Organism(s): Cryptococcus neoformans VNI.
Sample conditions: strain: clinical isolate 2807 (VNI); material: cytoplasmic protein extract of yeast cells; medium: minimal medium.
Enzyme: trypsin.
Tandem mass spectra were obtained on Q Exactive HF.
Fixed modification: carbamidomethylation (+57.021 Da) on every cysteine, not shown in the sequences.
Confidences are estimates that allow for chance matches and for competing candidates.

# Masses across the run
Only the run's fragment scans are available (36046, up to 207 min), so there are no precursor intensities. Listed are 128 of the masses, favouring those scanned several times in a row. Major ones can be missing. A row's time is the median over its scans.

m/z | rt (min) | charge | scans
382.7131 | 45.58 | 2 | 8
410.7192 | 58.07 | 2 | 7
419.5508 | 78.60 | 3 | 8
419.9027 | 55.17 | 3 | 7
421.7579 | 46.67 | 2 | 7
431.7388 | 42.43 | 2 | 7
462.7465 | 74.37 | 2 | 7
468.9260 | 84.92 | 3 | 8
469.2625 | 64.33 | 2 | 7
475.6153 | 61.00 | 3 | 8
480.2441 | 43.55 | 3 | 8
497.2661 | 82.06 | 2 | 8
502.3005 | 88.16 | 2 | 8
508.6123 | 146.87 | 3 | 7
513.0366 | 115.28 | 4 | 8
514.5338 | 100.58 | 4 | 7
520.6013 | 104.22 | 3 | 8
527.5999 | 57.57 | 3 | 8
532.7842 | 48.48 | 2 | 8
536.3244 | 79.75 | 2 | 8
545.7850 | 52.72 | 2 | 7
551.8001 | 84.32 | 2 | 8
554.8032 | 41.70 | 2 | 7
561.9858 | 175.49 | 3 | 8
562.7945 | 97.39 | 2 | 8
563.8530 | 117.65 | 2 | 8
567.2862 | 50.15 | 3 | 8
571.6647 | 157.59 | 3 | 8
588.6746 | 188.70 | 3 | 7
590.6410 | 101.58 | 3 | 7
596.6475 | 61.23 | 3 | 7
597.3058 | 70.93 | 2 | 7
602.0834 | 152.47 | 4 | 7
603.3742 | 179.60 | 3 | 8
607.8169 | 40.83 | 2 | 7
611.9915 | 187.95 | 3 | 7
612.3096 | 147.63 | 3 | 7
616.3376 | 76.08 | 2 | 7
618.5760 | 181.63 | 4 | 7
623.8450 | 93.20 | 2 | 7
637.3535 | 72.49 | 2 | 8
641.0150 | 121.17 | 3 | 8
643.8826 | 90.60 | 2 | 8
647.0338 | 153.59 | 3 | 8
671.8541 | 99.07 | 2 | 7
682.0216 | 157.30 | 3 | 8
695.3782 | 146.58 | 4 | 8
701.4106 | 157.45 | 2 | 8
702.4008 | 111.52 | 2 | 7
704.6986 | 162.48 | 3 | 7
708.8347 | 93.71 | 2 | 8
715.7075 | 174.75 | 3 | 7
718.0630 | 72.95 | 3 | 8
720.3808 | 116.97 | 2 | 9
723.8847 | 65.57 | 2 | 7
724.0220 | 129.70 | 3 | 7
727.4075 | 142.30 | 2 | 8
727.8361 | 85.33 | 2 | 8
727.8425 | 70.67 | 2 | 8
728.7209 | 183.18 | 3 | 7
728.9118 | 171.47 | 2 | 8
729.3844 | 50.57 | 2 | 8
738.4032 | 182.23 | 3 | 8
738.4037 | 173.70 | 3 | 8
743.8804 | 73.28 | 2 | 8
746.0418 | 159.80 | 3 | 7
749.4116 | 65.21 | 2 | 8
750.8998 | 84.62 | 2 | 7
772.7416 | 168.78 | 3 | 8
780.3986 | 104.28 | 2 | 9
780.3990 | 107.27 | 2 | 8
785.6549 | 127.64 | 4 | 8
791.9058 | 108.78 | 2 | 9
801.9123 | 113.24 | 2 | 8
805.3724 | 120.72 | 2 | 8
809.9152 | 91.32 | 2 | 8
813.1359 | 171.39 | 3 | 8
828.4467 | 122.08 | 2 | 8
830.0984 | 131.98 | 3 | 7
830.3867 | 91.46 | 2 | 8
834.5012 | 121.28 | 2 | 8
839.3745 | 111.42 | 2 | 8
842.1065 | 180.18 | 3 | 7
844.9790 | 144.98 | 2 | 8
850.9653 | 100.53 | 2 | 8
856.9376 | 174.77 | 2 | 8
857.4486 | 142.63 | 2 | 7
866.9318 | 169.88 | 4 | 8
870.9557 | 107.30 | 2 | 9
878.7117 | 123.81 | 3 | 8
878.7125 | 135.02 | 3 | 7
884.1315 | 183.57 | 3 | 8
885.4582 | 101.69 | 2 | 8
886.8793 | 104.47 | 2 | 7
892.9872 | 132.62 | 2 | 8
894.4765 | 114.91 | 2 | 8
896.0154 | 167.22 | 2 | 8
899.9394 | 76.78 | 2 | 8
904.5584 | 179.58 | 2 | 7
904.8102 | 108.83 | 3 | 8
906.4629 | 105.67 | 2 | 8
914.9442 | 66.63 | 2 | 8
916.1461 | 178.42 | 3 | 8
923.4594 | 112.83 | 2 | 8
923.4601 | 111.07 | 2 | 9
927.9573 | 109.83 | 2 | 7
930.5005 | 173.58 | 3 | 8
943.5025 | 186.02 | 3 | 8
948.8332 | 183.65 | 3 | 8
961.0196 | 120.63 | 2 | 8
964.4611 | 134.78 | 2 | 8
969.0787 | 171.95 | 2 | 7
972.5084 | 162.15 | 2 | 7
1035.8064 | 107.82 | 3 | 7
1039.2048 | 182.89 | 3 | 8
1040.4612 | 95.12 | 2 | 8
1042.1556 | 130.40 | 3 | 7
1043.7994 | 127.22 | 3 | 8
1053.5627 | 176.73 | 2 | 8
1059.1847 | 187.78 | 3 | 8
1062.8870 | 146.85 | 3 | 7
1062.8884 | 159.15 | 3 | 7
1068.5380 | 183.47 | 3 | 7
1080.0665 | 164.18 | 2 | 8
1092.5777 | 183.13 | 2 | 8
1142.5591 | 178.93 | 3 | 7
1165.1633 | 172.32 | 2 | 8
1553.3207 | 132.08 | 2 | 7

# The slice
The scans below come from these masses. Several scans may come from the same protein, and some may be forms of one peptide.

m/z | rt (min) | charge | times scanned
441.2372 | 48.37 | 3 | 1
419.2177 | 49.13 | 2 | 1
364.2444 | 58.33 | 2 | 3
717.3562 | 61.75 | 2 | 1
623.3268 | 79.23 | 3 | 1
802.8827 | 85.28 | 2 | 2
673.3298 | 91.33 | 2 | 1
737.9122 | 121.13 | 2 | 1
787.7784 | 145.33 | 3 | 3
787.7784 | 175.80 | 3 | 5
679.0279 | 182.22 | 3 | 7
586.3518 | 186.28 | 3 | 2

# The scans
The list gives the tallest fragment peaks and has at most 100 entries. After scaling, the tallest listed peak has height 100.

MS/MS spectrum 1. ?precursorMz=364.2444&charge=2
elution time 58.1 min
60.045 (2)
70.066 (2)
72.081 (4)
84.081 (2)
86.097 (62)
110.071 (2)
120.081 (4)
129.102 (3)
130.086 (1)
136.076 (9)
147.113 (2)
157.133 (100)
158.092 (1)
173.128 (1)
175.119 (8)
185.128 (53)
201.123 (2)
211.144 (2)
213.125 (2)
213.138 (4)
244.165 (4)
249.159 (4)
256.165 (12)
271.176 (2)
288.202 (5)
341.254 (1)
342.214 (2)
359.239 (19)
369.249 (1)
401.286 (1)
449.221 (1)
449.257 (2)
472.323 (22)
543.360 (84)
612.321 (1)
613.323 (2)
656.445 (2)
Proposed peptide: ALALAIR, probability 0.99
Assigned peaks:
immonium L/I 86.097
a2 157.133
y1-NH3 158.092
y1 175.119
b2 185.128
b3 256.165
y2-NH3 271.176
y2 288.202
a4 341.254
y3-NH3 342.214
y3 359.239
b4 369.249
y4 472.323
y5 543.360
y6 656.445

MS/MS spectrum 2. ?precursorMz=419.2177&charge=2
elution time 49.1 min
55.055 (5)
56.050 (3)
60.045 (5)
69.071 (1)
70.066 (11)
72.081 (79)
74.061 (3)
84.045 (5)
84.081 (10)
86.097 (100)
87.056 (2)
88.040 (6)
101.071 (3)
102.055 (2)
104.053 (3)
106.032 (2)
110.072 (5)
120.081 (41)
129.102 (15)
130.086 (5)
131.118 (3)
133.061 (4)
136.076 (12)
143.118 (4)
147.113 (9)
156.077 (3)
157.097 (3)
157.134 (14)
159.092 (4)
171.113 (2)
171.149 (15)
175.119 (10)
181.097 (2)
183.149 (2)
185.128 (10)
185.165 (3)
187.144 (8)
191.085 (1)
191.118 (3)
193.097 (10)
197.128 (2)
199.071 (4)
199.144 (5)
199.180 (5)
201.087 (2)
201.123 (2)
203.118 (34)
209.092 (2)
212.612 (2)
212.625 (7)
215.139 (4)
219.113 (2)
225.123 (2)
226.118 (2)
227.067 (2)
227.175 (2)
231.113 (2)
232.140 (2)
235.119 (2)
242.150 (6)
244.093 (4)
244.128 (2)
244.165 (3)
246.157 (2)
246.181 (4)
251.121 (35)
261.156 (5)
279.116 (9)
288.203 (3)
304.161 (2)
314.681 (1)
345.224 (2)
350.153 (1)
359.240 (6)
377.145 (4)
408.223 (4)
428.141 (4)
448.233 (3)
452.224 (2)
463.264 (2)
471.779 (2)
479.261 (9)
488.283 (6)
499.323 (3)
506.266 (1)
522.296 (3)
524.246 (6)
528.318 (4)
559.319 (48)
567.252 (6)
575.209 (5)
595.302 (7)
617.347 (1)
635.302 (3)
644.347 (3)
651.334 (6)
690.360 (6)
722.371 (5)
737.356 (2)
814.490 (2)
Proposed peptide: FMAEIAR, probability 0.99
Assigned peaks:
immonium E-H2O 84.045
immonium L/I 86.097
immonium E 102.055
immonium M 104.053
immonium F 120.081
y1 175.119
y2 246.157
a2 251.121
b2 279.116
b3 350.153
y3 359.240
y4 488.283
y5 559.319
y6 690.360

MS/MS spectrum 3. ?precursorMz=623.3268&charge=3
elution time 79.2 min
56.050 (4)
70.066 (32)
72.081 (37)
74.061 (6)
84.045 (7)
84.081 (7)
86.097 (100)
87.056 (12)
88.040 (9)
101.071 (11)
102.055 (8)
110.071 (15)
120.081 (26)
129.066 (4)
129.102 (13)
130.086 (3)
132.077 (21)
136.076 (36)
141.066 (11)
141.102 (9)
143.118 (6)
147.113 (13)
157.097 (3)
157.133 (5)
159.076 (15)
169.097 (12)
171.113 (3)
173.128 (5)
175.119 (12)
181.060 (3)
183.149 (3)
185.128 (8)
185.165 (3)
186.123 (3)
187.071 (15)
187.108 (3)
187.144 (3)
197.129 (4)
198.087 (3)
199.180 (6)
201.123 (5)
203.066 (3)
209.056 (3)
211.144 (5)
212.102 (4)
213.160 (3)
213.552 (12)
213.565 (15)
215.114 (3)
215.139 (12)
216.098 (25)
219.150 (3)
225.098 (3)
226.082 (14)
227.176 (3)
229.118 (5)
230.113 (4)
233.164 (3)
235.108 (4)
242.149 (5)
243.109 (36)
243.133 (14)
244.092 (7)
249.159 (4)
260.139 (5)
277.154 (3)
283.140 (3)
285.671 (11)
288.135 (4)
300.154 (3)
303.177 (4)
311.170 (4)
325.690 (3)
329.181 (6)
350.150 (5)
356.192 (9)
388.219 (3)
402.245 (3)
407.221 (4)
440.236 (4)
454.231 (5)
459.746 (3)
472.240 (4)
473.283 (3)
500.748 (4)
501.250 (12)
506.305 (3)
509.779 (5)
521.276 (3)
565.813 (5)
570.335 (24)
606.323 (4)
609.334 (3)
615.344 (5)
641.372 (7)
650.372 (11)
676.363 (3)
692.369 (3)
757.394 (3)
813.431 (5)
Proposed peptide: NQLETQILDYPIHQR, probability 0.99
Assigned peaks:
immonium P 70.066
immonium T 74.061
immonium E-H2O 84.045
immonium L/I 86.097
a1 87.056
immonium D 88.040
immonium Q 101.071
immonium E 102.055
immonium H 110.071
immonium Y 136.076
y1 175.119
a2 215.114
b2-H2O 225.098
b2-NH3 226.082
b2 243.109
y2 303.177
y5++ 325.690
b3 356.192
y6++ 407.221
y3 440.236
internal-QLET 472.240
y8++ 521.276
y5 650.372
y11++ 692.369
y6 813.431

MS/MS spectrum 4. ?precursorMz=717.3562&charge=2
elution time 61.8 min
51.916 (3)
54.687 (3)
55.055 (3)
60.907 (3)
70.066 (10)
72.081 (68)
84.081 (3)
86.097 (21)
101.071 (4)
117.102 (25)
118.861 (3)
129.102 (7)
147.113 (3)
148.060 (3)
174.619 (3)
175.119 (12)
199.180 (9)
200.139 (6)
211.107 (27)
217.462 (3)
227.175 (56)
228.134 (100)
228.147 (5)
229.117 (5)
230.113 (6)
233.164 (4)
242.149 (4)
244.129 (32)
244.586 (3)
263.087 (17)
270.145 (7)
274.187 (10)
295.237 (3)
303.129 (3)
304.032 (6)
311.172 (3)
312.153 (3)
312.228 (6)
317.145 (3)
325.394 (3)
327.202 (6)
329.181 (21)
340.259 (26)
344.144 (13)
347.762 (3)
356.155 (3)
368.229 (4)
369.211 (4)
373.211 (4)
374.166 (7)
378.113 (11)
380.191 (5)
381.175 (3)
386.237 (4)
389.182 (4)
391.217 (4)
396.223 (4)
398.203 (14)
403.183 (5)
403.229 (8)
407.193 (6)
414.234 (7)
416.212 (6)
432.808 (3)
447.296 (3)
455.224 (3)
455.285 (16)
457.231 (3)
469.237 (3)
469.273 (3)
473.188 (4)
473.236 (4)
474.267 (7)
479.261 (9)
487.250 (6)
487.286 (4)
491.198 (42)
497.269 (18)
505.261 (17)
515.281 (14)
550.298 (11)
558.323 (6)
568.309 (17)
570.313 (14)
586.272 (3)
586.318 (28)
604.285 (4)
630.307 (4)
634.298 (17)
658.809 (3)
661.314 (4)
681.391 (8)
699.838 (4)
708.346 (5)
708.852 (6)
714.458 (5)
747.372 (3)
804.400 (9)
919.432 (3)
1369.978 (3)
Proposed peptide: VQTSVDGLCAEVR, probability 0.99
Assigned peaks:
immonium V 72.081
immonium L/I 86.097
immonium Q 101.071
y1 175.119
a2 200.139
b2-NH3 211.107
b2 228.134
y2 274.187
b3-H2O 311.172
b3-NH3 312.153
internal-QTS 317.145
b3 329.181
b4-H2O 398.203
internal-TSVD 403.183
y3 403.229
b4 416.212
y4 474.267
a5 487.286
b5-H2O 497.269
b5 515.281
b6 630.307
y5 634.298
y12-H2O++ 658.809
precursor-H2O++ 708.346
precursor-H2O++ isotope 708.852
y6 747.372
y7 804.400
y8 919.432

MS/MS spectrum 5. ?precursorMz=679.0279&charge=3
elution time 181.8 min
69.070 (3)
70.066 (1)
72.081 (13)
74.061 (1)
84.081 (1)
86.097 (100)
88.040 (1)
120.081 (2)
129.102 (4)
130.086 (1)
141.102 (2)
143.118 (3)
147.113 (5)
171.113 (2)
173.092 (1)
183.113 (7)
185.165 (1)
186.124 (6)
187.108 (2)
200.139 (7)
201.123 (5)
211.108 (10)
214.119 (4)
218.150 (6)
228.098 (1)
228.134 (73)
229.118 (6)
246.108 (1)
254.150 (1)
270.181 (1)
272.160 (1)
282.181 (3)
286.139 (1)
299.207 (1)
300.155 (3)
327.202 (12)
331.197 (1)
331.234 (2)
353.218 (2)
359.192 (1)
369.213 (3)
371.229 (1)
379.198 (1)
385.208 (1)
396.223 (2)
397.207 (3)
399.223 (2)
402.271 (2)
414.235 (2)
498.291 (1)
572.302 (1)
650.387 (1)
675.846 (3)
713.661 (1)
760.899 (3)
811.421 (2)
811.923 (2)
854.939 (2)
Proposed peptide: INVSTGIGFLDHMFTALAK, probability 0.99
Assigned peaks:
immonium V 72.081
y1++ 74.061
immonium K-NH3 84.081
immonium L/I 86.097
immonium D 88.040
immonium F 120.081
y1-H2O 129.102
y1-NH3 130.086
internal-GI-CO 143.118
y1 147.113
internal-GI 171.113
internal-TA 173.092
internal-NV-CO 186.124
internal-VS 187.108
a2 200.139
y2-NH3 201.123
b2-NH3 211.108
internal-NV 214.119
y2 218.150
internal-STG-H2O 228.098
b2 228.134
internal-LD 229.118
internal-STG 246.108
internal-TGI-H2O 254.150
internal-TGI 272.160
a3 299.207
b3 327.202
y3 331.234
internal-STGI 359.192
b4-H2O 396.223
b4-NH3 397.207
y4 402.271
b4 414.235
b6 572.302
y6 650.387
y12++ 675.846
y14++ 760.899
y15++ 811.421
y15++ isotope 811.923
y16++ 854.939

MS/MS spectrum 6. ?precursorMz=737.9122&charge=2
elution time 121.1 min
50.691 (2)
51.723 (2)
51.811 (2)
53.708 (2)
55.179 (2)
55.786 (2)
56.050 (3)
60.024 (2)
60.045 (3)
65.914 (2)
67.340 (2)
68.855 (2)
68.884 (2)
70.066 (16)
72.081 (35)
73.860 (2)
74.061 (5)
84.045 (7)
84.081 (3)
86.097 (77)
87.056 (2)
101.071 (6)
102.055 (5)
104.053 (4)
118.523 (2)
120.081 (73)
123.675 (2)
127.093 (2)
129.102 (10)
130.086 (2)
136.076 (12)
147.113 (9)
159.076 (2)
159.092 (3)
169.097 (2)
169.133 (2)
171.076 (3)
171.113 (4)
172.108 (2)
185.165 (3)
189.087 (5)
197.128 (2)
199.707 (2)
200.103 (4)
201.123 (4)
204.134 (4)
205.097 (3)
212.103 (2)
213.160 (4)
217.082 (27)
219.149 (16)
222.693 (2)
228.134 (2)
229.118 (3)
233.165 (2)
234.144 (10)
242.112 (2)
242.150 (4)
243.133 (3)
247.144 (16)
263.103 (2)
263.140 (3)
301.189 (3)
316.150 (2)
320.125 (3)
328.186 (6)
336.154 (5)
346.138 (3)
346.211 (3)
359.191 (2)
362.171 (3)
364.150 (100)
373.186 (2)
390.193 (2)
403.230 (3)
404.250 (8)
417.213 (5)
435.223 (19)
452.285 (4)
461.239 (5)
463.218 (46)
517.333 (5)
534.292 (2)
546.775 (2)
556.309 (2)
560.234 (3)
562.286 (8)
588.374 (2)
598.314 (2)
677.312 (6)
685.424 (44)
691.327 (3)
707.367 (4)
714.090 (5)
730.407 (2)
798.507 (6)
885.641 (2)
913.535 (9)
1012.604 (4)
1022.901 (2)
Proposed peptide: TDFVVDIPALGISK, probability 0.99
Assigned peaks:
immonium S 60.045
immonium P 70.066
immonium V 72.081
a1 74.061
immonium K-NH3 84.081
immonium L/I 86.097
immonium F 120.081
y1-H2O 129.102
y1-NH3 130.086
y1 147.113
internal-PA 169.097
internal-LG 171.113
a2 189.087
internal-IS 201.123
b2 217.082
internal-FV-CO 219.149
internal-DI 229.118
y2 234.144
internal-ALG 242.150
internal-FV 247.144
internal-DF 263.103
internal-VDI 328.186
a3 336.154
b3-H2O 346.138
internal-FVV 346.211
internal-DFV 362.171
b3 364.150
y4 404.250
a4 435.223
internal-PALGI 452.285
internal-DFVV 461.239
b4 463.218
y5 517.333
a5 534.292
b5 562.286
y6 588.374
b6 677.312
y7 685.424
y8 798.507
y9 913.535
y10 1012.604

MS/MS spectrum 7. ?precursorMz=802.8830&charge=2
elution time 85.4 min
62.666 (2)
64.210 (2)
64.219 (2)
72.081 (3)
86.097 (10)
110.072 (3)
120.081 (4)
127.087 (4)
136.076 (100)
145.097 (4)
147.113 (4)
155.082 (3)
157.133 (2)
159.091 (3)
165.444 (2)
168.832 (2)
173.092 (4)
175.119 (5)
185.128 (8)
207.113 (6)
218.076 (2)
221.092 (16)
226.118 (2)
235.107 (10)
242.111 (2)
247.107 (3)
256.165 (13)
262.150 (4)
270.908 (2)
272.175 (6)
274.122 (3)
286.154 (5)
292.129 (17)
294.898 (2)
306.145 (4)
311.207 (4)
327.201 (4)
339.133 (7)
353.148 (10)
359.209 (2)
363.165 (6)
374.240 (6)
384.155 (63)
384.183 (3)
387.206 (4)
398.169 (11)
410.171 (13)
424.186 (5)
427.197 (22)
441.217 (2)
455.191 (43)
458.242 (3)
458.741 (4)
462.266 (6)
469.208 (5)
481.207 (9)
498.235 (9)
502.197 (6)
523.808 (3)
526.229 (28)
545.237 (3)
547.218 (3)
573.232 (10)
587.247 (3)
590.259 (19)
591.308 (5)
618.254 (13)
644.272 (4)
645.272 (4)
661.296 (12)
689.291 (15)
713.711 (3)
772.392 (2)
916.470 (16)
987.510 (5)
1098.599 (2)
Proposed peptide: YGYAYAPLDESLSR, probability 0.99
Assigned peaks:
immonium L/I 86.097
immonium Y 136.076
y1 175.119
internal-YA-CO 207.113
b2 221.092
internal-YA 235.107
y2 262.150
internal-GYA 292.129
internal-AYA 306.145
b3 384.155
internal-YAY 398.169
a4 427.197
b4 455.191
y8++ 458.741
y4 462.266
internal-YAYA 469.208
a5 590.259
y5 591.308
b5 618.254
a6 661.296
b6 689.291
y8 916.470
y9 987.510

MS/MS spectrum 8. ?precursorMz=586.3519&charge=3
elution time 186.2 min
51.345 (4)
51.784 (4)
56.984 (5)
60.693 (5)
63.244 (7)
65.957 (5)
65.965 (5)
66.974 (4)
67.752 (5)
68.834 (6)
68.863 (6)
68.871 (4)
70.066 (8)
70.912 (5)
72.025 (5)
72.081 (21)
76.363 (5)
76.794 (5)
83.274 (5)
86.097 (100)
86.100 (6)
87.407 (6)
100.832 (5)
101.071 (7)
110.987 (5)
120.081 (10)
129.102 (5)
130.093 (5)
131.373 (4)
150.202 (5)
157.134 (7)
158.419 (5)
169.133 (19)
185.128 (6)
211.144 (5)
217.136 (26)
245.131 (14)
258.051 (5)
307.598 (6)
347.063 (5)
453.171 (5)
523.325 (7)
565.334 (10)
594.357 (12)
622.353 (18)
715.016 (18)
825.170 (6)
Proposed peptide: LMPLLAQAIAIGFTGLK, probability 0.60; none of these, probability 0.40
Assigned peaks:
immonium P 70.066
immonium L/I 86.097
immonium Q 101.071
immonium F 120.081
y1-H2O 129.102
internal-LA-CO 157.134
internal-LA 185.128
internal-PL 211.144
a2 217.136
b2 245.131
internal-PLLAQ 523.325
y5 565.334
internal-PLLAQA 594.357
y6 622.353

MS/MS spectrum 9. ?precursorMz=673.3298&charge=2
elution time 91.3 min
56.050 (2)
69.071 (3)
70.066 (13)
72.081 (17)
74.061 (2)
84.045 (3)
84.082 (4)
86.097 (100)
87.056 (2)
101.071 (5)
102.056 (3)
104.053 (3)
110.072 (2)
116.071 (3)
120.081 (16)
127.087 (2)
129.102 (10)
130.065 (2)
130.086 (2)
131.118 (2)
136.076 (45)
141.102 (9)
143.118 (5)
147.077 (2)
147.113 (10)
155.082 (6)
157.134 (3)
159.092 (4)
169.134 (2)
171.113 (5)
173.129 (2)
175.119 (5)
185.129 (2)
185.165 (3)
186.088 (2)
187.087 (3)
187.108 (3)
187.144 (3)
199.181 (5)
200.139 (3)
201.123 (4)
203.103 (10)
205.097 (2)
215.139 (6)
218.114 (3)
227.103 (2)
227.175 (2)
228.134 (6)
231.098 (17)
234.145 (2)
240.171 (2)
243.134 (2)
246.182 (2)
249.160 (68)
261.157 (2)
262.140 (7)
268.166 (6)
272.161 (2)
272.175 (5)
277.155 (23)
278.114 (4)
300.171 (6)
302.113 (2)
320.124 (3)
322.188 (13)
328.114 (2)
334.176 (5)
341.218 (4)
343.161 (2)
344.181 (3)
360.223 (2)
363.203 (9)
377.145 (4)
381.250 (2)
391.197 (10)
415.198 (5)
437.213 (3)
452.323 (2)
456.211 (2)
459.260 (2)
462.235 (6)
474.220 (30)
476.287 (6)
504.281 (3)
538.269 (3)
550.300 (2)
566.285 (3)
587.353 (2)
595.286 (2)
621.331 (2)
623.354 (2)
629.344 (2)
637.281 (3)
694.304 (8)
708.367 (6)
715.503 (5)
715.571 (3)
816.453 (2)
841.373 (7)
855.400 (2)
Proposed peptide: no reliable match

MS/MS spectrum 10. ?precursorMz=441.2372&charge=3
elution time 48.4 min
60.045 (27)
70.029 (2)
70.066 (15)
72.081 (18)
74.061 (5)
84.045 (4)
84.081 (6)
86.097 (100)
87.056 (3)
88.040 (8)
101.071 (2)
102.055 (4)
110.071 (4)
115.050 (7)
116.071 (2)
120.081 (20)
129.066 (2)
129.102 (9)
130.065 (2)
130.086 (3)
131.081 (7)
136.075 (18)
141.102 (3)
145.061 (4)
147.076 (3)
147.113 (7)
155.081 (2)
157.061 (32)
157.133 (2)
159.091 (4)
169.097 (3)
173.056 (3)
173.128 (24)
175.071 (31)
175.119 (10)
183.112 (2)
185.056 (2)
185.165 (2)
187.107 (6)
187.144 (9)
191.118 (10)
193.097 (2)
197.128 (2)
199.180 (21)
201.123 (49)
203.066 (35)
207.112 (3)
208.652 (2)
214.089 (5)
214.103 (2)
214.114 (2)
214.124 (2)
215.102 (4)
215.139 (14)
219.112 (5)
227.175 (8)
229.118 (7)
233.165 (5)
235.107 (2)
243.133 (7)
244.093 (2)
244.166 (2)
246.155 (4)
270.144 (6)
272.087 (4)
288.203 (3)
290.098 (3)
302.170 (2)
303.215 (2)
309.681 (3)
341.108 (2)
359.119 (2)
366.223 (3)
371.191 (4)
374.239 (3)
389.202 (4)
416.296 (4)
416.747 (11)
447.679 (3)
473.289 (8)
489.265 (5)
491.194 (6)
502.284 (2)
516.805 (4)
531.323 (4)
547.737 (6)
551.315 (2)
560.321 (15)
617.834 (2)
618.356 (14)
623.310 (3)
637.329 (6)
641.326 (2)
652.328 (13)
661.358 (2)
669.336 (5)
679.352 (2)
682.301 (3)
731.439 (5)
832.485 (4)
Proposed peptide: SDSSLTLSDIKR, probability 0.99
Assigned peaks:
a1 60.045
immonium T 74.061
immonium K-NH3 84.081
immonium L/I 86.097
immonium D 88.040
a2 175.071
y1 175.119
b2-H2O 185.056
b2 203.066
y3++ 208.652
b3-H2O 272.087
b3 290.098
internal-SLT 302.170
y2 303.215
y5++ 309.681
b4-H2O 359.119
y6++ 366.223
internal-SSLT 389.202
y3 416.296
y7++ 416.747
y8++ 473.289
y9++ 516.805
y4 531.323
y10-H2O++ 551.315
y10++ 560.321
y11++ 617.834
y5 618.356
y6 731.439
y7 832.485

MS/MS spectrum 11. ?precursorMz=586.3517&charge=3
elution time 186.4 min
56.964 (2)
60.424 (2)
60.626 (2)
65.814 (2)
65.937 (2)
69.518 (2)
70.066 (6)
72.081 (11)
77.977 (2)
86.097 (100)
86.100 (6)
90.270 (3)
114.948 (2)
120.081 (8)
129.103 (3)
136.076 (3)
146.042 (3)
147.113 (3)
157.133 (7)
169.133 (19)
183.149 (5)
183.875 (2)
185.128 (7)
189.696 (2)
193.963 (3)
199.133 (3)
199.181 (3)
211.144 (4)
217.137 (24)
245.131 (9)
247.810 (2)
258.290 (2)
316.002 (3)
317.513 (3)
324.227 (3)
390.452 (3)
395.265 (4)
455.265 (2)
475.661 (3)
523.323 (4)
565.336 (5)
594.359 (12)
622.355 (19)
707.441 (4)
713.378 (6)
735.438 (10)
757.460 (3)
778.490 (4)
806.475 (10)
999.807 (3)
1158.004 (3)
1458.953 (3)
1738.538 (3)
Proposed peptide: LMPLLAQAIAIGFTGLK, probability 0.90
Assigned peaks:
immonium P 70.066
immonium L/I 86.097
immonium F 120.081
y1-H2O 129.103
y1 147.113
internal-LA-CO 157.133
internal-PL-CO 183.149
internal-LA 185.128
internal-PL 211.144
a2 217.137
b2 245.131
internal-PLL 324.227
internal-PLLA 395.265
b4 455.265
internal-PLLAQ 523.323
y5 565.336
internal-PLLAQA 594.359
y6 622.355
y7 735.438
y8 806.475

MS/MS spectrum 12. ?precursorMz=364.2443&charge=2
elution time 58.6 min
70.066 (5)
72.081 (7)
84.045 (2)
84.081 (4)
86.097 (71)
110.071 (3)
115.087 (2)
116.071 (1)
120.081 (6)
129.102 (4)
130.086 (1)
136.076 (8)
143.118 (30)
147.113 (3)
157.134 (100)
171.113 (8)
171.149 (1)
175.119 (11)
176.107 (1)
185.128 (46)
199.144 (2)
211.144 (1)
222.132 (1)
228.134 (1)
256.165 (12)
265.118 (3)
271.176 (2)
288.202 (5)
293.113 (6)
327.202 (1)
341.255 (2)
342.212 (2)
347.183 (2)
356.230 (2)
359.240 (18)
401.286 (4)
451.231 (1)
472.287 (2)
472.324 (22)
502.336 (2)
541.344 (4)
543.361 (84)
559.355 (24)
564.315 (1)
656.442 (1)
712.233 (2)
Same precursor as scan 1 and at about the same time. Recurring here: scan 1's b2, b3, y1, y2, y3, y4, y5 and y6.
Proposed peptide: ALALAIR, probability 0.99
Assigned peaks:
immonium L/I 86.097
a2 157.134
y1 175.119
b2 185.128
b3 256.165
y2-NH3 271.176
y2 288.202
y3-NH3 342.212
y3 359.240
y4 472.324
y5 543.361
y6 656.442
Looks chimeric with: GLGTLLR, 2+, precursor 365.23. Ions: b2 171.113, b3 228.134, y3 401.286, y4 502.336, y5 559.355

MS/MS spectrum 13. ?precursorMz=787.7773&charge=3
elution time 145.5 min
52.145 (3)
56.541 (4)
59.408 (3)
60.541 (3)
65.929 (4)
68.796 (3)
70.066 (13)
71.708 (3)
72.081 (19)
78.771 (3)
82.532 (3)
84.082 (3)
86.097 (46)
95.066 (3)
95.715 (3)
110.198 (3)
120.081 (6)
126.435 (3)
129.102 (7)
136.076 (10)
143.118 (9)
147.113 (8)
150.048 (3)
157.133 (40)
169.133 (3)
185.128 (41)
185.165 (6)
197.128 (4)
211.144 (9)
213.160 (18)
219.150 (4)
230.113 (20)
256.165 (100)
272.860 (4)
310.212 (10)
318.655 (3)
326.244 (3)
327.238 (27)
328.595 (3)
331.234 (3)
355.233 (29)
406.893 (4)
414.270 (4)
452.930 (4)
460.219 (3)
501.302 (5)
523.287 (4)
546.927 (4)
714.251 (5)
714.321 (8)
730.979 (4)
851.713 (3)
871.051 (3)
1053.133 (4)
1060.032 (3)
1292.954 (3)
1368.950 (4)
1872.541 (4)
Proposed peptide: AIAVPLVDAFALSDHILNSPLGK, probability 0.90
Assigned peaks:
immonium P 70.066
immonium V 72.081
immonium K-NH3 84.082
immonium L/I 86.097
immonium F 120.081
y1-H2O 129.102
y1 147.113
a2 157.133
internal-VP-CO 169.133
b2 185.128
internal-LV-CO 185.165
internal-VP 197.128
internal-PL 211.144
internal-LV 213.160
b3 256.165
internal-VPL 310.212
a4 327.238
b4 355.233
y4 414.270
y5 501.302

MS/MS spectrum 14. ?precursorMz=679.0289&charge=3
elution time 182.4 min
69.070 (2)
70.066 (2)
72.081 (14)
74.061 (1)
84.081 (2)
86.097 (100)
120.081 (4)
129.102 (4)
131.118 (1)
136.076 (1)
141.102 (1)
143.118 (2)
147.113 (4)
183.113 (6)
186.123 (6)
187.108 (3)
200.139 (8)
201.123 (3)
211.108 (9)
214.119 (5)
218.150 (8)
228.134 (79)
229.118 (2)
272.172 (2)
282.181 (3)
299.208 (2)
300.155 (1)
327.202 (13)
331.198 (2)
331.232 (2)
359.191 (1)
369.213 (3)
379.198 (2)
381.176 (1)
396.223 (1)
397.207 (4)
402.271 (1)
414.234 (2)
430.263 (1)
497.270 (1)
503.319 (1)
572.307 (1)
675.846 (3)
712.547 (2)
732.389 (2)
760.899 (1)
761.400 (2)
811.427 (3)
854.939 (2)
Same precursor as scan 5. The peaks in common include scan 5's y1++, y2, y3, y4, y12++, y14++, y15++ and y16++.
Proposed peptide: INVSTGIGFLDHMFTALAK, probability 0.99
Assigned peaks:
immonium V 72.081
y1++ 74.061
immonium K-NH3 84.081
immonium L/I 86.097
immonium F 120.081
y1-H2O 129.102
y1 147.113
internal-NV-CO 186.123
internal-VS 187.108
a2 200.139
y2-NH3 201.123
b2-NH3 211.108
internal-NV 214.119
y2 218.150
b2 228.134
internal-LD 229.118
a3 299.208
b3 327.202
y3 331.232
internal-STGI 359.191
b4-H2O 396.223
b4-NH3 397.207
y4 402.271
b4 414.234
b5-H2O 497.270
y5 503.319
b6 572.307
y12++ 675.846
y13++ 732.389
y14++ 760.899
y15++ 811.427
y16++ 854.939

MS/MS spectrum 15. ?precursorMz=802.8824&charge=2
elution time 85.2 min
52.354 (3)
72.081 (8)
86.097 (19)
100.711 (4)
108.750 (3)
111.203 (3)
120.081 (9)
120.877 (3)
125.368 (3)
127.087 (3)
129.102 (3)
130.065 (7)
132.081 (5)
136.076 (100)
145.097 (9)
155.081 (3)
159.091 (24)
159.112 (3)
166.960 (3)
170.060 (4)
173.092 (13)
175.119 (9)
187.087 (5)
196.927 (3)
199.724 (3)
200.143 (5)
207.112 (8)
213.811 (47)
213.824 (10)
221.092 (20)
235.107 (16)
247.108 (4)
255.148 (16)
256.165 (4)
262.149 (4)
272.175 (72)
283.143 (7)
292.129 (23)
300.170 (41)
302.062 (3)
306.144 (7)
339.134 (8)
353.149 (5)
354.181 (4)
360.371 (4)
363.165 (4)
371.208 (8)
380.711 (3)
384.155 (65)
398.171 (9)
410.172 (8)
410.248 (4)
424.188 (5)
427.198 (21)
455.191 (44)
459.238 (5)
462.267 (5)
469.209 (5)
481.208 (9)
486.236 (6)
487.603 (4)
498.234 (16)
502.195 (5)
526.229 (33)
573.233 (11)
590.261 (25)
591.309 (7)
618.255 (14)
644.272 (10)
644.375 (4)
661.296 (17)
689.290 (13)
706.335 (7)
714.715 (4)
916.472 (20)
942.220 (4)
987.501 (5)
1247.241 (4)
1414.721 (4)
Same precursor as scan 7 and at about the same time. Recurring here: that scan's b5, b6, y1, y2, y4, y5, y8 and y9.
Proposed peptide: YGYAYAPLDESLSR, probability 0.99
Assigned peaks:
immonium L/I 86.097
immonium Y 136.076
y1 175.119
b2 221.092
y2 262.149
internal-GYA 292.129
internal-AYA 306.144
b3 384.155
internal-YAY 398.171
a4 427.198
b4 455.191
y4 462.267
internal-YAYA 469.209
a5 590.261
y5 591.309
b5 618.255
a6 661.296
b6 689.290
y6 706.335
y8 916.472
y9 987.501

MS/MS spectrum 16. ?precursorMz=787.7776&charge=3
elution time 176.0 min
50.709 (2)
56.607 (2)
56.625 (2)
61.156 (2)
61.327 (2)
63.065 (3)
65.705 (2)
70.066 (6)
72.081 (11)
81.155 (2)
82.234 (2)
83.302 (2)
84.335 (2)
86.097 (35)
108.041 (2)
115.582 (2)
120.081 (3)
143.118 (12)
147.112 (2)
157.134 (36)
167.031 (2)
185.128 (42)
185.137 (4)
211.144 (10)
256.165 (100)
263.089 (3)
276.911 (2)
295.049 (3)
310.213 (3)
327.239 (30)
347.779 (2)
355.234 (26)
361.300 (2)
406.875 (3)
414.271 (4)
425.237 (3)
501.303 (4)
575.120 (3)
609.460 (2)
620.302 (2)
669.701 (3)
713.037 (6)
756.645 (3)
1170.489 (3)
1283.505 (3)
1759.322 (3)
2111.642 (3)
The same precursor as scan 13, but 30 min later. Shared peaks include that scan's b2, b3, b4, y1, y4 and y5.
Proposed peptide: AIAVPLVDAFALSDHILNSPLGK, probability 0.90
Assigned peaks:
immonium P 70.066
immonium V 72.081
immonium L/I 86.097
immonium F 120.081
y1 147.112
a2 157.134
b2 185.128
internal-PL 211.144
b3 256.165
internal-VPL 310.213
a4 327.239
b4 355.234
y4 414.271
internal-PLVD 425.237
y5 501.303

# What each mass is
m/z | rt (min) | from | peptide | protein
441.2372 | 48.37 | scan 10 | SDSSLTLSDIKR | Acyl-coenzyme A oxidase (J9VTQ0)
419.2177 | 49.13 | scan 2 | FMAEIAR | Acyl-coenzyme A oxidase (J9VTQ0)
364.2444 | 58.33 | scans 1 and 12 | ALALAIR | Imidazoleglycerol-phosphate dehydratase (J9W404)
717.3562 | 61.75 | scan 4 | VQTSVDGLCAEVR | Acyl-coenzyme A oxidase (J9VTQ0)
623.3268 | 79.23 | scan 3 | NQLETQILDYPIHQR | Acyl-coenzyme A oxidase (J9VTQ0)
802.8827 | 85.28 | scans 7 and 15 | YGYAYAPLDESLSR | Imidazoleglycerol-phosphate dehydratase (J9W404)
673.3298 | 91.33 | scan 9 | not assigned | -
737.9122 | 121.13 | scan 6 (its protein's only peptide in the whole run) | TDFVVDIPALGISK | Uncharacterized protein (J9VI49) (rests on one peptide)
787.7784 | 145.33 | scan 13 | AIAVPLVDAFALSDHILNSPLGK | Acyl-coenzyme A oxidase (J9VTQ0)
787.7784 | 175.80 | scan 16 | AIAVPLVDAFALSDHILNSPLGK | Acyl-coenzyme A oxidase (J9VTQ0)
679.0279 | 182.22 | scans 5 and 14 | INVSTGIGFLDHMFTALAK | Imidazoleglycerol-phosphate dehydratase (J9W404)
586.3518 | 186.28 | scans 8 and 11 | LMPLLAQAIAIGFTGLK | Acyl-coenzyme A oxidase (J9VTQ0)

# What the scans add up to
- Scans 1, 5, 7, 12, 14 and 15: 3 peptides of Imidazoleglycerol-phosphate dehydratase (CNAG_05509, J9W404). These scans cover residues 34-52, 98-111 and 176-182 of its 202 residues.
- Scans 2, 3, 4, 10, 11, 13 and 16: 6 peptides of Acyl-coenzyme A oxidase (CNAG_07747, J9VTQ0). These scans cover residues 45-51, 326-340, 342-358, 485-496 and 599-634 of its 711 residues. Scan 8 may belong here too.